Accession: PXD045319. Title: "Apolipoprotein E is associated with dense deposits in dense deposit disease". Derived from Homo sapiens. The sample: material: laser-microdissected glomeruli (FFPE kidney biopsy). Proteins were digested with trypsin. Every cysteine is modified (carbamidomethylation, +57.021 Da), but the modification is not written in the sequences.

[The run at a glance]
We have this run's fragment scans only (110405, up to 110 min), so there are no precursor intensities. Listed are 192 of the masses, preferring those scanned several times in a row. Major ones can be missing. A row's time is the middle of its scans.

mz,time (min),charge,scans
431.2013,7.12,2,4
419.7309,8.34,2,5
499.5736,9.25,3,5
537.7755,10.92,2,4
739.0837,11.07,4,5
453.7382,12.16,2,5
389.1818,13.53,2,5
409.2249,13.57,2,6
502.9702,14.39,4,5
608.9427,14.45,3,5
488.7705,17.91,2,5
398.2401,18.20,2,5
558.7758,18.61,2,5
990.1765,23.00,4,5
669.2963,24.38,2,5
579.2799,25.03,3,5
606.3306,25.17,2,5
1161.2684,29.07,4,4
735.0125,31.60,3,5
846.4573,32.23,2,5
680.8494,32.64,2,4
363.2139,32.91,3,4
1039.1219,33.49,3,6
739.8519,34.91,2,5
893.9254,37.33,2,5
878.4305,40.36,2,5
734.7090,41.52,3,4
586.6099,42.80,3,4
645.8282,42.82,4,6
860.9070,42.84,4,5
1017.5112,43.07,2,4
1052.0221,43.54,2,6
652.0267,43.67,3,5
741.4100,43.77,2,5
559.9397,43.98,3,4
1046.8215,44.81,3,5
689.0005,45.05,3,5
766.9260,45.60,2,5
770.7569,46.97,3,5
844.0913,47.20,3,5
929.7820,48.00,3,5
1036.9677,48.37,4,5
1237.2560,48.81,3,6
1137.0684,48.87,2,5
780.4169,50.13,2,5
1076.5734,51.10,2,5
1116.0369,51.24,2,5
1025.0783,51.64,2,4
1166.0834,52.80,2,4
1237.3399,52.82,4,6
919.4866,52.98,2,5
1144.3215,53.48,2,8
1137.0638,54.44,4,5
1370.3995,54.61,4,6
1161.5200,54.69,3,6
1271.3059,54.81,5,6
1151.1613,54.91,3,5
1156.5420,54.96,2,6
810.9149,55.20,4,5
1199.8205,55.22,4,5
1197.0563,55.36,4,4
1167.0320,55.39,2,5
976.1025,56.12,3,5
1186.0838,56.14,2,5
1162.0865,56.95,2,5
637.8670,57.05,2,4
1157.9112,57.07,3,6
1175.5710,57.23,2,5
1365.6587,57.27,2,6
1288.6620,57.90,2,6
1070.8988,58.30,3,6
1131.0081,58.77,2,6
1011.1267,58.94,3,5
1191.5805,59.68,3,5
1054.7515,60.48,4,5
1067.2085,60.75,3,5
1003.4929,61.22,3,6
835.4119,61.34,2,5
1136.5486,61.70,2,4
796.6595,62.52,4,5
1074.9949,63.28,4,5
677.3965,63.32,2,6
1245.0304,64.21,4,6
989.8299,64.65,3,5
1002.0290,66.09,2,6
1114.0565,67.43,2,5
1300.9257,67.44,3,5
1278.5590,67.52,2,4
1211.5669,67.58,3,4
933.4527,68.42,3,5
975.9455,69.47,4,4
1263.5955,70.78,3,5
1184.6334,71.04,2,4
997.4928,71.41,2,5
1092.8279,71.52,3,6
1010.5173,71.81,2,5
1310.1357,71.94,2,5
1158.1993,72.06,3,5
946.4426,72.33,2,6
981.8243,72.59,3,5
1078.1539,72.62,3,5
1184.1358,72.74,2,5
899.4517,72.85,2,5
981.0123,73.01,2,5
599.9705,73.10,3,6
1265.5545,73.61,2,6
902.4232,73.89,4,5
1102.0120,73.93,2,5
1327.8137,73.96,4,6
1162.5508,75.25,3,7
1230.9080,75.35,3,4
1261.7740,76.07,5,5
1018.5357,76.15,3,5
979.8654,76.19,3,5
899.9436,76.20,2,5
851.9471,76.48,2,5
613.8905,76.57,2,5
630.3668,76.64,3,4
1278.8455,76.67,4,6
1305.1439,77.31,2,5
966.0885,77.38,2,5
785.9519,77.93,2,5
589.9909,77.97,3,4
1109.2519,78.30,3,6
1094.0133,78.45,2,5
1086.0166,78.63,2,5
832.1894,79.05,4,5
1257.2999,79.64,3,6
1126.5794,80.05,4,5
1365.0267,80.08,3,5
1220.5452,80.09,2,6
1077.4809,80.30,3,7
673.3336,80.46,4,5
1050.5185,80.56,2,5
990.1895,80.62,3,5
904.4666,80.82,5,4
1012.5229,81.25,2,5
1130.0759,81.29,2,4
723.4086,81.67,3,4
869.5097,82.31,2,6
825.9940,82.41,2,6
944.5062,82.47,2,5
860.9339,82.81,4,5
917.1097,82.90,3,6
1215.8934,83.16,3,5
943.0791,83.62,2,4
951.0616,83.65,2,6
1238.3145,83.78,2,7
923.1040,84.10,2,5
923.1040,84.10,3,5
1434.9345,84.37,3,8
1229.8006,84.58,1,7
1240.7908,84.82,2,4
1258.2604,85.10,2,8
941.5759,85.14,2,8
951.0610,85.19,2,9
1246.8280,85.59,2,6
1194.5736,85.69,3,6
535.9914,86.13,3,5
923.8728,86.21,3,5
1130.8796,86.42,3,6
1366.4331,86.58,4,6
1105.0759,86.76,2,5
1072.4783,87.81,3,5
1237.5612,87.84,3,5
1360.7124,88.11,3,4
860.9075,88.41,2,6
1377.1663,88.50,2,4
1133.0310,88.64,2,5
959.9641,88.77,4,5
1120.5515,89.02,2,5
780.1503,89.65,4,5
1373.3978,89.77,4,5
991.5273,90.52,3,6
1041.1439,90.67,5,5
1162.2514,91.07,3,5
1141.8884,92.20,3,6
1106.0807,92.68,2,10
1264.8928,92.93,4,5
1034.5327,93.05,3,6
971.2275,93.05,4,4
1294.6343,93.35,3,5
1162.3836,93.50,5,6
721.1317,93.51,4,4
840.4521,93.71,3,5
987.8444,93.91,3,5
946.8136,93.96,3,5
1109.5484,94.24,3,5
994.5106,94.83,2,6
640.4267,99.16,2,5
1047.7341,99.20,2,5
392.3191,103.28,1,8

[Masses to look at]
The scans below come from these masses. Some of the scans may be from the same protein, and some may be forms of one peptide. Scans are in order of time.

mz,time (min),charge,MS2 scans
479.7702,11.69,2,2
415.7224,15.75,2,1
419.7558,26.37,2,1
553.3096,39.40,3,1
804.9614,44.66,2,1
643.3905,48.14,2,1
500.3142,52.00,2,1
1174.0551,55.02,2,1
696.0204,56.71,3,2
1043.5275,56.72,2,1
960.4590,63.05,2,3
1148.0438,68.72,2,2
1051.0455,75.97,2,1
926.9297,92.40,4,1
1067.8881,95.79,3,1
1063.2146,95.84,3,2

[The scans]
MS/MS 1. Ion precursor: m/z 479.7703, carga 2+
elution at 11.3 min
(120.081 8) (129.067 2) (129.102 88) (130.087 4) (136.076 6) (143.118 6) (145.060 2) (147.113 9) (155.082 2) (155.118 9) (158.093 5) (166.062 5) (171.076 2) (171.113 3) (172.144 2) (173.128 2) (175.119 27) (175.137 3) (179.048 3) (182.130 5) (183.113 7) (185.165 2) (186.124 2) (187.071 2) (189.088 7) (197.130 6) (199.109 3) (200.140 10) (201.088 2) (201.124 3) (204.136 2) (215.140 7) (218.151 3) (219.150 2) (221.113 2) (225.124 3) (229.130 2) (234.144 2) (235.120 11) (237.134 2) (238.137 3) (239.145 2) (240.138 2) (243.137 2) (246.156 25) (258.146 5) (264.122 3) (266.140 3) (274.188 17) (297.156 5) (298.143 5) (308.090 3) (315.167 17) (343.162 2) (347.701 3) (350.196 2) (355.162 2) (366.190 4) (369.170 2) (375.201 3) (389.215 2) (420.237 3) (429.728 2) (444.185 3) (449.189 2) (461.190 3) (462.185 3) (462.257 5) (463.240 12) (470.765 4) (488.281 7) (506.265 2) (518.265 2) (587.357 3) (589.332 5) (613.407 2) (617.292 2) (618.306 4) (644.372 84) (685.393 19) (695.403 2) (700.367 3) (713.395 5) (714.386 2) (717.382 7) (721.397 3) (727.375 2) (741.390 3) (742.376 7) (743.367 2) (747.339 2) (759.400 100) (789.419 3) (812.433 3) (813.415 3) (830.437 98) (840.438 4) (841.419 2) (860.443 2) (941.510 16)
Marked peaks:
y1 +R 175.12
y2 +A 246.16
y3 +E 375.20
y4 +L 488.28
y5 +V 587.36
y6 +G 644.37
y7 +N[Deamidated] 759.40
y8 +A 830.44
b2 +KA 200.14
b3 +N[Deamidated] 315.17
y1-17 158.09
y2-17 229.13
y7-18 741.39
y7-17 742.38
y8-18 812.43
y8-17 813.42
b2-18 182.13
b2-17 183.11
b3-18 297.16
b3-17 298.14
b4-17 355.16
a2 172.14
prec-18^2 470.77
int(AN[Deamidated]) 187.07
int(EA) 201.09
int(AN[Deamidated]GV) 343.16
Call: KAN[Deamidated]GVLEAR
Match probability: 99%
Competing matches: none close
From: Choline transporter-like protein 2 (SLC44A2, Q8IWA5)

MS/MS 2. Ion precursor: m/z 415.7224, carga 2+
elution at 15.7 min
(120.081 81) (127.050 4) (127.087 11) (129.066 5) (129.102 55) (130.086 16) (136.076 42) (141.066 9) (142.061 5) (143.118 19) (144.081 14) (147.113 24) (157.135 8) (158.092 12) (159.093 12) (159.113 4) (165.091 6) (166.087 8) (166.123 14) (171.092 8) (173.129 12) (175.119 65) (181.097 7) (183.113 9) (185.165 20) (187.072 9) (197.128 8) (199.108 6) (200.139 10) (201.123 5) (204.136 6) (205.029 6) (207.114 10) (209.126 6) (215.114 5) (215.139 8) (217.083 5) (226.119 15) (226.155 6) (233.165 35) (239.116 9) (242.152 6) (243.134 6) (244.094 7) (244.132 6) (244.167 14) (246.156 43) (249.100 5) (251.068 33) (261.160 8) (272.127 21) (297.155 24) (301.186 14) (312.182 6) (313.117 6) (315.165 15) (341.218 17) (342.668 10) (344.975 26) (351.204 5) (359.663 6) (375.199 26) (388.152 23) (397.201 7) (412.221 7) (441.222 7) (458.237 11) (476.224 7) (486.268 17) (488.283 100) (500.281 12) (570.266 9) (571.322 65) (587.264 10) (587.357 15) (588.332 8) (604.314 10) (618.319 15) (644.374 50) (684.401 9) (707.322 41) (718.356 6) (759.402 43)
Against scan 1, this peptide measures about 128.10 Da lighter. The peaks in common include scan 1's y1, y2, y3, y4, y5, y6 and y7. Shifted by that mass: scan 1's b3 to 187.07 (b2 here).
Marked peaks:
y1 +R 175.12
y2 +A 246.16
y3 +E 375.20
y4 +L 488.28
y5 +V 587.36
y6 +G 644.37
y7 +N[Deamidated] 759.40
b2 +AN[Deamidated] 187.07
b3 +G 244.09
y1-17 158.09
int(N[Deamidated]GV) 272.13
Call: AN[Deamidated]GVLEAR
Match probability: 99%
Competing matches: none close
From: Choline transporter-like protein 2 (SLC44A2, Q8IWA5)

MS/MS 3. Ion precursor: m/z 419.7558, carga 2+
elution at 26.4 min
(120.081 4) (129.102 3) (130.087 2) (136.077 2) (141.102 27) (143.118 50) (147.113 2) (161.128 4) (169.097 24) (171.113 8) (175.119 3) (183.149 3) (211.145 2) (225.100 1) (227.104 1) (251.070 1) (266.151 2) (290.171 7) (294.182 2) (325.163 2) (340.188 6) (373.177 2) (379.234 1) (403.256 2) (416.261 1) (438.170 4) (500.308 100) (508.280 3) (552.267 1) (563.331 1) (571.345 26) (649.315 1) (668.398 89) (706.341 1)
Marked peaks:
y1 +K 147.11
y2 +E[Methyl] 290.17
y3 +I 403.26
y4 +P 500.31
y5 +A 571.35
y6 +P 668.40
b2 +GL 171.11
y1-18 129.10
y1-17 130.09
a2 143.12
int(PA-28) 141.10
int(PA) 169.10
int(LP-28) 183.15
int(LP) 211.15
int(PAP) 266.15
int(LPAP) 379.23
Call: GLPAPIE[Methyl]K
Match probability: 75%
Competing matches: GLPAPIEK[Methyl] (15%)
From: Immunoglobulin heavy constant gamma 2 (IGHG2, P01859) (or a close relative)

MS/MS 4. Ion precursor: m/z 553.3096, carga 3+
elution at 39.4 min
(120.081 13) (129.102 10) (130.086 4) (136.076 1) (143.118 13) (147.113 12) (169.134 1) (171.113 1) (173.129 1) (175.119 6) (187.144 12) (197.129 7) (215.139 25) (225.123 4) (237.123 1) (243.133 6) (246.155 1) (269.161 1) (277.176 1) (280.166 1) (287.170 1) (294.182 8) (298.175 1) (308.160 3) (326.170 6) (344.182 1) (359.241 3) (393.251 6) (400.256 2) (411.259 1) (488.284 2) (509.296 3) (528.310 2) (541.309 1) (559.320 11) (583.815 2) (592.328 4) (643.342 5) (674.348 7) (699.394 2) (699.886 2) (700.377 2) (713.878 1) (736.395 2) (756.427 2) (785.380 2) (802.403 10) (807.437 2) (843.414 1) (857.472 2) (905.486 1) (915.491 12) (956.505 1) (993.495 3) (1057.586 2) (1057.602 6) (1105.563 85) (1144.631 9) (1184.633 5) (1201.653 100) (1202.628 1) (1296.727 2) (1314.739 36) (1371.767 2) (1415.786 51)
Marked peaks:
y1 +R 175.12
y2 +A 246.16
y3 +I 359.24
y4 +E 488.28
y5 +A 559.32
y5^2 280.17
y6 +D 674.35
y7 +Q 802.40
y8 +L 915.49
y9 +K[Methyl] 1057.60
y10 +S 1144.63
y11 +G 1201.65
y12 +I 1314.74
y13 +T 1415.79
b2 +EL 243.13
b3 +T 344.18
y5-18 541.31
y7-17 785.38
y11-17 1184.63
y11-18^2 592.33
y12-18 1296.73
y13-18^2 699.39
y13-17^2 699.89
y14-17^2 756.43
b2-18 225.12
b3-18 326.17
a2 215.14
int(IG-28) 143.12
int(IG) 171.11
int(GSK[Methyl]-18) 269.16
int(GSK[Methyl]) 287.17
int(IGSK[Methyl]) 400.26
Call: ELTIGSK[Methyl]LQDAEIAR
Match probability: 90%
Competing matches: none close
From: Protein S100-A6 (S100A6, P06703)

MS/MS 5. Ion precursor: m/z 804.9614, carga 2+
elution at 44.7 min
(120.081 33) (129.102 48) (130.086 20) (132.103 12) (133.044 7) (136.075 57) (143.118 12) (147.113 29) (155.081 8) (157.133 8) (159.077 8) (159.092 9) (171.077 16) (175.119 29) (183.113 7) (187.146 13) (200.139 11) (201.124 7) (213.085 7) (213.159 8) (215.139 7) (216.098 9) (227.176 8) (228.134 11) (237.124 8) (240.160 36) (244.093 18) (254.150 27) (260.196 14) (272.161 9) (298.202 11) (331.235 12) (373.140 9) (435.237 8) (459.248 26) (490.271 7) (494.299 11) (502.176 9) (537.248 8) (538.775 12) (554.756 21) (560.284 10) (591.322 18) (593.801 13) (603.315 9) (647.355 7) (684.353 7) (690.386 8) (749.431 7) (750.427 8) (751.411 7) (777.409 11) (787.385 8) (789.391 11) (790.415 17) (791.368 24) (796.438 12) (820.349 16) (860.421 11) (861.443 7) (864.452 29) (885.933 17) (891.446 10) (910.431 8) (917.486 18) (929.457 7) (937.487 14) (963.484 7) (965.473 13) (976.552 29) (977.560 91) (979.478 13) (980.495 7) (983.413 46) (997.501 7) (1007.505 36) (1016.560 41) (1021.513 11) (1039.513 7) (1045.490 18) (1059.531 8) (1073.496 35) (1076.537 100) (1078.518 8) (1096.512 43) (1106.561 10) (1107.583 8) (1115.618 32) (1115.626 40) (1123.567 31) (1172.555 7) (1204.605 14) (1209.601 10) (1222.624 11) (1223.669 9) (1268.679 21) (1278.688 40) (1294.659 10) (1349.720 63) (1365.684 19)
Marked peaks: no ion series assigned
Call: unassigned

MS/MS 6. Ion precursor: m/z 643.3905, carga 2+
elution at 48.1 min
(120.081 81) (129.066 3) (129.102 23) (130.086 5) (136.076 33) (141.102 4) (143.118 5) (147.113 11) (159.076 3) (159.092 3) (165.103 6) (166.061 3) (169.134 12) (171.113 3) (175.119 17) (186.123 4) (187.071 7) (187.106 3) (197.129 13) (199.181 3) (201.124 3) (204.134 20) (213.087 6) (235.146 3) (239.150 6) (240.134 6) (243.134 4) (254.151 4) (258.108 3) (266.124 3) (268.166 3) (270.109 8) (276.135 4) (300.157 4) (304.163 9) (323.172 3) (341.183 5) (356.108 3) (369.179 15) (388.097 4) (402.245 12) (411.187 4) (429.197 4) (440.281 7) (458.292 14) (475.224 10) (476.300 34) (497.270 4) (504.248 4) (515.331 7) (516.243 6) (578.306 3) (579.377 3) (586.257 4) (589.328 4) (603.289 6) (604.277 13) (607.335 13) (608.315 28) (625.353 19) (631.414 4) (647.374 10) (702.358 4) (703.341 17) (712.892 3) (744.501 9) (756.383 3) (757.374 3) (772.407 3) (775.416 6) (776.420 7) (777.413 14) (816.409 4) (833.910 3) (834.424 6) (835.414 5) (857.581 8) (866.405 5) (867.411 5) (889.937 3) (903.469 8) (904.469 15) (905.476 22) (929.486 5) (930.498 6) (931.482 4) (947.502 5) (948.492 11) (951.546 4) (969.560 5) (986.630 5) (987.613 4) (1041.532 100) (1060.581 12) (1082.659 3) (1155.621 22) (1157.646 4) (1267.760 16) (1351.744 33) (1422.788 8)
Marked peaks:
y1 +K 147.11
y2 +G 204.13
y6 631.41
y7 +L 744.50
y8 +L 857.58
y9 +E 986.63
b2 +EG 187.07
b3 +L 300.16
b4 +E 429.20
b9 969.56
b10 +I 1082.66
y1-18 129.10
y1-17 130.09
y2-18 186.12
y2-17 187.11
b4-18 411.19
b9-18 951.55
a2 159.08
Call: EGLELLK[Methyl]TAIGK
Match probability: 40%
Competing matches: none close
From: Alpha-enolase (ENO1, P06733), if the peptide is right

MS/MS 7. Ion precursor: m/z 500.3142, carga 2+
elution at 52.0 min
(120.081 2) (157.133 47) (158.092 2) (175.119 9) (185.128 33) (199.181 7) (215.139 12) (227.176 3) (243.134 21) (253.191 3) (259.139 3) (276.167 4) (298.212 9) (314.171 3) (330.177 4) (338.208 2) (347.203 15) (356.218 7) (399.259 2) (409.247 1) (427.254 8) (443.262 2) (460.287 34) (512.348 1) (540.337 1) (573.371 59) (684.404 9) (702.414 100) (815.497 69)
Marked peaks:
y1 +R 175.12
y2 +T 276.17
y3 +A 347.20
y4 +L 460.29
y5 +I 573.37
y6 +E 702.41
y7 +I 815.50
b2 +AL 185.13
b3 +I 298.21
b4 +E 427.25
b5 +I 540.34
y1-17 158.09
y2-17 259.14
y3-17 330.18
y4-17 443.26
y6-18 684.40
b4-18 409.25
a2 157.13
a4 399.26
int(LI-28) 199.18
int(IE-28) 215.14
int(LI) 227.18
int(IE) 243.13
int(LIE-18) 338.21
int(LIE) 356.22
Call: ALIEILATR
Match probability: 99%
Competing matches: none close
From: Annexin A6 (ANXA6, P08133)

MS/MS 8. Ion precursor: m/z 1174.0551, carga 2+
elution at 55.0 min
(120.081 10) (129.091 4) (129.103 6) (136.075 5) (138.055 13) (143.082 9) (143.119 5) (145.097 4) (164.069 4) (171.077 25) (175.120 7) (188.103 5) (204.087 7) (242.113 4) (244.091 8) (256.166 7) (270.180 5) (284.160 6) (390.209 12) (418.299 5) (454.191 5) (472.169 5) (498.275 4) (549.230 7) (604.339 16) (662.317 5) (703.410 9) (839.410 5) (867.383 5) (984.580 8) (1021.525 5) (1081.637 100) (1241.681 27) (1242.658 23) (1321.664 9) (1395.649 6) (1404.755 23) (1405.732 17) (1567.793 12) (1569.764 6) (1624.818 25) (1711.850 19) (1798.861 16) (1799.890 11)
Marked peaks:
y1 +R 175.12
y3 +TN 390.21
y5 +TI 604.34
y6 +V 703.41
y9 +PAL 984.58
y10 +P 1081.64
y11 +C 1241.68
y13 +YY 1567.79
y14 +G 1624.82
y15 +S 1711.85
y16 +S 1798.86
b5 549.23
int(DQ) 244.09
Imm-F 120.08
Imm-Y 136.08
Call: SFDQASSGYYCPPALVTITNR
Match probability: 99%
Competing matches: none close
From: Secretory phospholipase A2 receptor (PLA2R1, Q13018)

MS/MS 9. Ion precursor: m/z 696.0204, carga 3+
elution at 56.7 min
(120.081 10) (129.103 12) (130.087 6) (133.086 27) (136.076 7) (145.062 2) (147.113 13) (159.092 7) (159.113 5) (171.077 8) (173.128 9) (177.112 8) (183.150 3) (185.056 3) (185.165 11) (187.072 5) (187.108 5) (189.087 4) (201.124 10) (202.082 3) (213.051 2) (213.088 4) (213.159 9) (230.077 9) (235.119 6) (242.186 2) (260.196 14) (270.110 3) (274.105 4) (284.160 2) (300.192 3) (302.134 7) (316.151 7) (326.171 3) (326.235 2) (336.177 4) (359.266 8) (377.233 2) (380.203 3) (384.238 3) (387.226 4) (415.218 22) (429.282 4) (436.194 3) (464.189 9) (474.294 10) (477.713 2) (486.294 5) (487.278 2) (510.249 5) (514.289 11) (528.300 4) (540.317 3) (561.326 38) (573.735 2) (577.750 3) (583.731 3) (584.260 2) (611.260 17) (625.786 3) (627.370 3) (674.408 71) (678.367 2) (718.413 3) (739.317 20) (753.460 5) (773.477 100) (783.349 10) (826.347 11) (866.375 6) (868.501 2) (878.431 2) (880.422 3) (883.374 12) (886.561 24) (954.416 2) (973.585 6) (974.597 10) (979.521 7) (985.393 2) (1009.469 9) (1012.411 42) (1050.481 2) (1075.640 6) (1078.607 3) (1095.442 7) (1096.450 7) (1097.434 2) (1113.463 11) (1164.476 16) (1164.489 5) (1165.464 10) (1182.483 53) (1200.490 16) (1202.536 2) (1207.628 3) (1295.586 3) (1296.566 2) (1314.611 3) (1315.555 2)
Marked peaks:
y1 +K 147.11
y2 +L 260.20
y3 +V 359.27
y4 +D 474.29
y5 +S 561.33
y6 +I 674.41
y7 +V 773.48
y8 +I 886.56
y9 +S 973.59
b2 +DN 230.08
b4 +PH 464.19
b5 +F 611.26
b6 +Q 739.32
b7 +S 826.35
b8 +G 883.37
b9 +E 1012.41
b10 +T 1113.46
b11 +S 1200.49
y1-18 129.10
y1-17 130.09
y2-18 242.19
b2-17 213.05
b10-18 1095.44
b11-18 1182.48
a2 202.08
a4 436.19
int(SG) 145.06
int(TS-18) 171.08
int(SI-28) 173.13
int(IV-28) 185.17
int(GE) 187.07
int(TS) 189.09
int(SI) 201.12
int(IV) 213.16
int(PH) 235.12
int(SGE) 274.11
int(SIV) 300.19
int(SDV) 302.13
int(ISD) 316.15
int(VISD) 415.22
int(PHFQ) 510.25
Imm-F 120.08
b10-18 13C 1096.45
Call: DNPHFQSGETSIVISDVLK
Match probability: 99%
Competing matches: none close
From: Tight junction protein 1 (TJP1, Q07157)

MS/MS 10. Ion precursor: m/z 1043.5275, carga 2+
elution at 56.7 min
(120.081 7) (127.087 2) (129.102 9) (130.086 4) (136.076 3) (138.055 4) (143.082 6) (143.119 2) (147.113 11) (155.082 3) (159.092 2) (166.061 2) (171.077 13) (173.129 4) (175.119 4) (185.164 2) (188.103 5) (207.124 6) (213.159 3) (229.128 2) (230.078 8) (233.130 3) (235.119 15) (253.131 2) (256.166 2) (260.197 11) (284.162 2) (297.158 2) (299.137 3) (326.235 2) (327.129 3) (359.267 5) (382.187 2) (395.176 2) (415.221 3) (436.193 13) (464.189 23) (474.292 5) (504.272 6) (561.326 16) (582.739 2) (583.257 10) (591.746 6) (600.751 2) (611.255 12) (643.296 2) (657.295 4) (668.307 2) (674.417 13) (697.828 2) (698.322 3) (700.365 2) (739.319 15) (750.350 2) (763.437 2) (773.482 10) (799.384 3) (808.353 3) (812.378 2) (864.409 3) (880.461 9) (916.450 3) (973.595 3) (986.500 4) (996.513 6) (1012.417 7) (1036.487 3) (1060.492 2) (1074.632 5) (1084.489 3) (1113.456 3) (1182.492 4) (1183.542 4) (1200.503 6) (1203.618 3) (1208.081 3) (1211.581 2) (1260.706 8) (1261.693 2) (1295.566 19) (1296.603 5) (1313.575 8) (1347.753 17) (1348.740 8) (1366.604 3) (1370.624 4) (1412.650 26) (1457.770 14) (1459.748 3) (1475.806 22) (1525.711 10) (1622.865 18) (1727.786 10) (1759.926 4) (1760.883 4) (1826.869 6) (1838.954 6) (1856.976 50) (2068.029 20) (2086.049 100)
Same neutral mass as scan 9, in a different charge state and at about the same time. Recurring here: scan 9's y1, y2, y3, y4, y5, y6, y7 and y9.
Marked peaks:
y1 +K 147.11
y2 +L 260.20
y3 +V 359.27
y4 +D 474.29
y5 +S 561.33
y6 +I 674.42
y7 +V 773.48
y9 +SI 973.60
y10 +T 1074.63
y12 +GE 1260.71
y13 +S 1347.75
y14 +Q 1475.81
y15 +F 1622.87
y16 +H 1759.93
y16^2 880.46
y17 +P 1856.98
b2 +DN 230.08
b3 +P 327.13
b4 +H 464.19
b5 +F 611.26
b6 +Q 739.32
b9 +SGE 1012.42
b10 +T 1113.46
b11 +S 1200.50
b11^2 600.75
b12 +I 1313.58
b12^2 657.30
b13 +V 1412.65
b14 +I 1525.71
b16 +SD 1727.79
b16^2 864.41
b17 +V 1826.87
y1-18 129.10
y1-17 130.09
y14-18 1457.77
y17-18 1838.95
b7-18 808.35
b11-18 1182.49
b11-18^2 591.75
b12-18 1295.57
b13-18^2 697.83
b13-17^2 698.32
a3 299.14
a4 436.19
prec 2086.05
int(IV-28) 185.16
int(PH-28) 207.12
int(IV) 213.16
int(PH) 235.12
int(PHF) 382.19
int(VISD) 415.22
Imm-F 120.08
Call: DNPHFQSGETSIVISDVLK
Match probability: 99%
Competing matches: none close
From: Tight junction protein 1 (TJP1, Q07157)

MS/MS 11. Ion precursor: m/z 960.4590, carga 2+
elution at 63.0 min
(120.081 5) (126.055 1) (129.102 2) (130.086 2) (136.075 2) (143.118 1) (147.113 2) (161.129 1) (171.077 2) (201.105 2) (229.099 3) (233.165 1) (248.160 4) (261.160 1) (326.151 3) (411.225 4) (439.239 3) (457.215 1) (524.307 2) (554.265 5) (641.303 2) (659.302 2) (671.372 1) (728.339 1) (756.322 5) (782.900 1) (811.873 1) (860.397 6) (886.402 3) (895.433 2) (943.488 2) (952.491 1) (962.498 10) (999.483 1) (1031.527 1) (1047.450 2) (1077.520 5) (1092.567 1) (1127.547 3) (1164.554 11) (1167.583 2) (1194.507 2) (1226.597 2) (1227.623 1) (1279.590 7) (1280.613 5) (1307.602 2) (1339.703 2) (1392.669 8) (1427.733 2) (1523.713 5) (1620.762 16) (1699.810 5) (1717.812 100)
Marked peaks: no ion series assigned
Call: unassigned

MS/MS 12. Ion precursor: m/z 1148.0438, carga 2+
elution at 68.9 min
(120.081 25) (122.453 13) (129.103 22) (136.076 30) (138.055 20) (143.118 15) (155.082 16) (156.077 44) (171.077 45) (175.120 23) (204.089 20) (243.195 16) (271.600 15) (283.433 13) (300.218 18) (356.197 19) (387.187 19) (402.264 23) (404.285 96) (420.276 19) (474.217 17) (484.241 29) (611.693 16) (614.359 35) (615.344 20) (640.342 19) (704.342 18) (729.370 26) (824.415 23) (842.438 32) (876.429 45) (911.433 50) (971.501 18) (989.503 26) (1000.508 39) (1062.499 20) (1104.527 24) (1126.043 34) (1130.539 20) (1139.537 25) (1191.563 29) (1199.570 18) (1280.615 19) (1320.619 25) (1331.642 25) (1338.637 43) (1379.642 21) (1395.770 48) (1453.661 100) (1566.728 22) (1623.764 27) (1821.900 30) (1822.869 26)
Marked peaks: no ion series assigned
Call: unidentified

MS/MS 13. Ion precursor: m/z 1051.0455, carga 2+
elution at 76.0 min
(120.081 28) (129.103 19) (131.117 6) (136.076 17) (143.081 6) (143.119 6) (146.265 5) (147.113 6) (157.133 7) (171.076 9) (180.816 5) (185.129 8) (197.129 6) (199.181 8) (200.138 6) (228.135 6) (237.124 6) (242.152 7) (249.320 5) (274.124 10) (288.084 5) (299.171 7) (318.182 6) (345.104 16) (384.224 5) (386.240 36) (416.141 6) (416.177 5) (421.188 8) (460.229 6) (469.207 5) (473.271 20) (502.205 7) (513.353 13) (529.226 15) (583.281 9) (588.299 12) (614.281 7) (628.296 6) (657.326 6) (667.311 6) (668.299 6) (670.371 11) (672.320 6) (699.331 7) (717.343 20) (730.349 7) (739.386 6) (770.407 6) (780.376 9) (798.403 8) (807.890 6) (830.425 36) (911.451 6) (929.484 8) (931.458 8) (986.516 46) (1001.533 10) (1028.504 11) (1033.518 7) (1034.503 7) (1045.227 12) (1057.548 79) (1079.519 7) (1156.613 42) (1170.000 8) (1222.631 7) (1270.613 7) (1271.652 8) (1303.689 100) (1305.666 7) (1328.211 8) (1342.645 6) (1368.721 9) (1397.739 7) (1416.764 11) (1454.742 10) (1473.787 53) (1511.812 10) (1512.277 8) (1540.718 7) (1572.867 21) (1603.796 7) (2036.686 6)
Marked peaks:
y1 +K 147.11
y4 +PAA 386.24
y5 +S 473.27
y6 +D 588.30
y7 +E 717.34
y8 +L 830.43
y9 +V 929.48
y10 +G 986.52
y11 +A 1057.55
y12 +V 1156.61
y13 +F 1303.69
y14 +I 1416.76
y15 +G 1473.79
y16 +V 1572.87
b2 +LA 185.13
b3 +G 242.15
b4 +G 299.17
b6 +N[Deamidated]D 529.23
b7 +V 628.30
b9 +GI 798.40
b14 1271.65
y1-18 129.10
y2-18 200.14
y7-18 699.33
b8-18 667.31
a2 157.13
a9 770.41
int(AA) 143.08
int(VAG) 228.14
int(GN[Deamidated]D) 288.08
int(GIF) 318.18
int(GGN[Deamidated]D) 345.10
Imm-F 120.08
Call: LAGGN[Deamidated]DVGIFVAGVLEDSPAAK
Match probability: 95%
Competing matches: none close
From: Tight junction protein 1 (TJP1, Q07157)

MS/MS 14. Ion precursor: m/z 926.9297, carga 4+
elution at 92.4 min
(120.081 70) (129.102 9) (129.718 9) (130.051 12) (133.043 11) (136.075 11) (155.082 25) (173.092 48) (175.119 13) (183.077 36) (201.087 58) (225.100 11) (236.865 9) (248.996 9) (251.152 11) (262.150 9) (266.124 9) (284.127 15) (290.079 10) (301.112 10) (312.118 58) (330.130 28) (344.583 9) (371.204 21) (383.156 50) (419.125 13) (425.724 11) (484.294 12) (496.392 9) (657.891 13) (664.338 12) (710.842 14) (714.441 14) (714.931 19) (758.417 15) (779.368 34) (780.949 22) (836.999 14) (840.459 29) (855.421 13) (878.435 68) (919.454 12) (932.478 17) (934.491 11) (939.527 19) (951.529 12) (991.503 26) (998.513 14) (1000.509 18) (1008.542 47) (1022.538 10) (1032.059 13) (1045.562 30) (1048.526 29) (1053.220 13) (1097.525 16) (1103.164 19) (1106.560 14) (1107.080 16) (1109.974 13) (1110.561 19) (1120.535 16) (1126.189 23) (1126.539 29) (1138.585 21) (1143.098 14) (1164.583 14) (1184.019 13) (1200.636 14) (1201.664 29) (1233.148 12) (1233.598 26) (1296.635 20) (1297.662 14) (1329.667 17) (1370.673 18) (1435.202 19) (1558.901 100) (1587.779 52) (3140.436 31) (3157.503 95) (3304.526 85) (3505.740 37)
Marked peaks:
y3 +HSK 371.20
y4 +L 484.29
y7 +NEL 840.46
y8 +V 939.53
y10 +NF 1200.64
y11 +E 1329.67
y13 +EE 1587.78
y15^2 +HI 919.45
y23^2 1296.64
y27 3157.50
y28 +F 3304.53
b2 +EA 201.09
b3 +E 330.13
y1-18 129.10
y27-17 3140.44
b2-18 183.08
b3-18 312.12
b4-18 383.16
a2 173.09
int(GAH) 266.12
int(CEE) 419.13
Imm-F 120.08
Imm-C(cam) 133.04
Call: EAEAFCEEFGAHLASFAHIEEENFVNELLHSK
Match probability: 90%
Competing matches: none close
From: Secretory phospholipase A2 receptor (PLA2R1, Q13018)

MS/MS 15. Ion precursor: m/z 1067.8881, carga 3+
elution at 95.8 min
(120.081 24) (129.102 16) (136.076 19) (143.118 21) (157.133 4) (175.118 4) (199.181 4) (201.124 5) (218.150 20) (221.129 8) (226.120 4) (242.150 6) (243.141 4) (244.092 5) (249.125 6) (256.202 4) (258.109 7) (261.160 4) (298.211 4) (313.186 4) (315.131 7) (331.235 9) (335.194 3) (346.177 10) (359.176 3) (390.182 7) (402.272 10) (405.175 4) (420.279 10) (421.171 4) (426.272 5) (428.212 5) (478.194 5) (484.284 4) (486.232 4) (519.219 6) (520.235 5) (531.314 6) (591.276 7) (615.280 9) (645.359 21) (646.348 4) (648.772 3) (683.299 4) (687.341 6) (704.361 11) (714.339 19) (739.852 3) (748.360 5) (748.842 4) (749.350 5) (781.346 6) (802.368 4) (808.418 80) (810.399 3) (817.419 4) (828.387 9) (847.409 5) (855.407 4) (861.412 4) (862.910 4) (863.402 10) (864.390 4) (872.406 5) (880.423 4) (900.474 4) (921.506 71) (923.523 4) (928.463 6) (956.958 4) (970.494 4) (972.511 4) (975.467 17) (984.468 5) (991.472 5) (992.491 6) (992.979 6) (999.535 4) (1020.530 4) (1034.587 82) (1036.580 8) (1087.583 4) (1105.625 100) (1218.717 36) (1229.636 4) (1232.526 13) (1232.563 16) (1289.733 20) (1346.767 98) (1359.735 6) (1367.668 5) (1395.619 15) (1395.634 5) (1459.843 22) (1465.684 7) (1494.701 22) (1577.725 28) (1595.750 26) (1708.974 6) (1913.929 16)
Marked peaks:
y2 +K[Methyl]G 218.15
y3 +L 331.24
y4 +A 402.27
y5 +E 531.31
y6 +N 645.36
y7 +Y 808.42
y8 +I 921.51
y9 +L 1034.59
y10 +A 1105.63
y11 +L 1218.72
y12 +A 1289.73
y13 +G 1346.77
y14 +L 1459.84
b2 +NK 243.14
b4 +DQ 486.23
b5 +E 615.28
b6 +V 714.34
b7 +N 828.39
b8 +F 975.47
b10 +QE 1232.56
b11 +Y 1395.62
b12 +V 1494.70
b13 +T 1595.75
b15^2 +FL 928.46
b16^2 +G 956.96
b17^2 +A 992.49
y2-17 201.12
b2-17 226.12
b13-18 1577.73
b14-18^2 862.91
b14-17^2 863.40
int(TF-28) 221.13
int(LGA) 242.15
int(DQ) 244.09
int(TF) 249.13
int(LK[Methyl]) 256.20
int(QE) 258.11
int(FL) 261.16
int(LAL) 298.21
int(GALA) 313.19
int(NEA) 315.13
int(FQE) 405.18
int(QEY) 421.17
int(NEAL) 428.21
int(YNEA) 478.19
int(NFQE) 519.22
Imm-F 120.08
Imm-Y 136.08
Call: NKDQEVNFQEYVTFLGALALIYNEALK[Methyl]G
Match probability: 85%
Competing matches: none close
From: Protein S100-A6 (S100A6, P06703)

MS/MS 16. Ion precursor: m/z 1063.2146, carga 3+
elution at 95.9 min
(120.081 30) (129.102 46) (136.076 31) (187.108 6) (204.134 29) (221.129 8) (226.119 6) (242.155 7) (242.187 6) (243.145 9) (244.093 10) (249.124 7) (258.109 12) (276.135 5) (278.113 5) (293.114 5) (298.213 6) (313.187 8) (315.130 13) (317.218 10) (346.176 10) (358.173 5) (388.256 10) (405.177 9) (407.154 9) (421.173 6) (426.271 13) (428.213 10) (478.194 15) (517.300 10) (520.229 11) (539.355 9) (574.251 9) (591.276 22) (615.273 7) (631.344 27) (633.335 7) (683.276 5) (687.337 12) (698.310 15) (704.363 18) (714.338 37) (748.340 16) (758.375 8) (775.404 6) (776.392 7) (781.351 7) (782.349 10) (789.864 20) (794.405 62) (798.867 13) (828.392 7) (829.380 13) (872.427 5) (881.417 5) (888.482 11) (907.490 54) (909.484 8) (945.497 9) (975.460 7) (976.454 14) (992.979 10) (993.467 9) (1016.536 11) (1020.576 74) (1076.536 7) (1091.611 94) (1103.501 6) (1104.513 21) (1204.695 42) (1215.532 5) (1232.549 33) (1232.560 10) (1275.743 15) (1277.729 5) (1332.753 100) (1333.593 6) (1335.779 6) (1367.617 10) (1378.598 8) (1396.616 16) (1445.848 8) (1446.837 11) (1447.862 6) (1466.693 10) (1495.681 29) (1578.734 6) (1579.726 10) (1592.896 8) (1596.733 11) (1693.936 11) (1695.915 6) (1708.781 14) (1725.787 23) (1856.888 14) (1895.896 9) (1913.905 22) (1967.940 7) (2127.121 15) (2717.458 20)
Relative to scan 15, the neutral mass is about 14.02 Da lighter. Shared peaks include scan 15's b2, b5, b6, b7, b8 and b10. Shifted by that mass: that scan's y2 to 204.13, y3 to 317.22, y4 to 388.26, y5 to 517.30, y6 to 631.34.
Marked peaks:
y2 +KG 204.13
y3 +L 317.22
y4 +A 388.26
y5 +E 517.30
y6 +N 631.34
y7 +Y 794.41
y8 +I 907.49
y9 +L 1020.58
y10 +A 1091.61
y11 +L 1204.70
y12 +A 1275.74
y13 +G 1332.75
y14 +L 1445.85
y15 +F 1592.90
y16 +T 1693.94
b2 +NK 243.15
b3 +D 358.17
b5 +QE 615.27
b6 +V 714.34
b7 +N 828.39
b8 +F 975.46
b9 +Q 1103.50
b10 +E 1232.55
b11^2 +Y 698.31
y2-17 187.11
y7-18 776.39
b2-17 226.12
b10-17 1215.53
b11-17 1378.60
b13-17^2 789.86
b14-17 1725.79
b16-17 1895.90
int(TF-28) 221.13
int(LK) 242.19
int(DQ) 244.09
int(TF) 249.12
int(QE) 258.11
int(FQ) 276.14
int(YN) 278.11
int(EY) 293.11
int(LAL) 298.21
int(GALA) 313.19
int(NEA) 315.13
int(FQE) 405.18
int(YNE) 407.15
int(QEY) 421.17
int(NEAL) 428.21
int(YNEA) 478.19
Imm-F 120.08
Imm-Y 136.08
Call: NKDQEVNFQEYVTFLGALALIYNEALKG
Match probability: 99%
Competing matches: none close
From: Protein S100-A6 (S100A6, P06703)

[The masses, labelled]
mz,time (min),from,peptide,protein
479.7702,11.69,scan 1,KAN[Deamidated]GVLEAR,SLC44A2
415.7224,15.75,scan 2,AN[Deamidated]GVLEAR,SLC44A2
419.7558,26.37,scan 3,GLPAPIE[Methyl]K (site uncertain),IGHG2 (or a close relative)
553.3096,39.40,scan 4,ELTIGSK[Methyl]LQDAEIAR,S100A6
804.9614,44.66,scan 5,not assigned,-
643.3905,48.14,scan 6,EGLELLK[Methyl]TAIGK (only a guess),"ENO1, if the peptide is right"
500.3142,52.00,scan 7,ALIEILATR,ANXA6
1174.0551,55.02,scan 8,SFDQASSGYYCPPALVTITNR,PLA2R1
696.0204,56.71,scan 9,DNPHFQSGETSIVISDVLK,TJP1
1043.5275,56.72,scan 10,DNPHFQSGETSIVISDVLK,TJP1
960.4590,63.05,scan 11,not assigned,-
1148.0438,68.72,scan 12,not assigned,-
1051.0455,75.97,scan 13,LAGGN[Deamidated]DVGIFVAGVLEDSPAAK,TJP1
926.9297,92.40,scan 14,EAEAFCEEFGAHLASFAHIEEENFVNELLHSK,PLA2R1
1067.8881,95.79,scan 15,NKDQEVNFQEYVTFLGALALIYNEALK[Methyl]G,S100A6
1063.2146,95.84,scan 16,NKDQEVNFQEYVTFLGALALIYNEALKG,S100A6

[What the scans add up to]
- Scans 1 and 2: 2 peptides of Choline transporter-like protein 2 (SLC44A2, Q8IWA5). These scans cover residues 210-218 of its 706 residues.
- Scans 4, 15 and 16: 2 peptides of Protein S100-A6 (S100A6, P06703). These scans cover residues 41-55 and 63-90 of its 90 residues.
- Scans 8 and 14: 2 peptides of Secretory phospholipase A2 receptor (PLA2R1, Q13018). These scans cover residues 535-555 and 694-725 of its 1463 residues.
- Scans 9, 10 and 13: 2 peptides of Tight junction protein 1 (TJP1, Q07157). These scans cover residues 43-61 and 437-458 of its 1748 residues.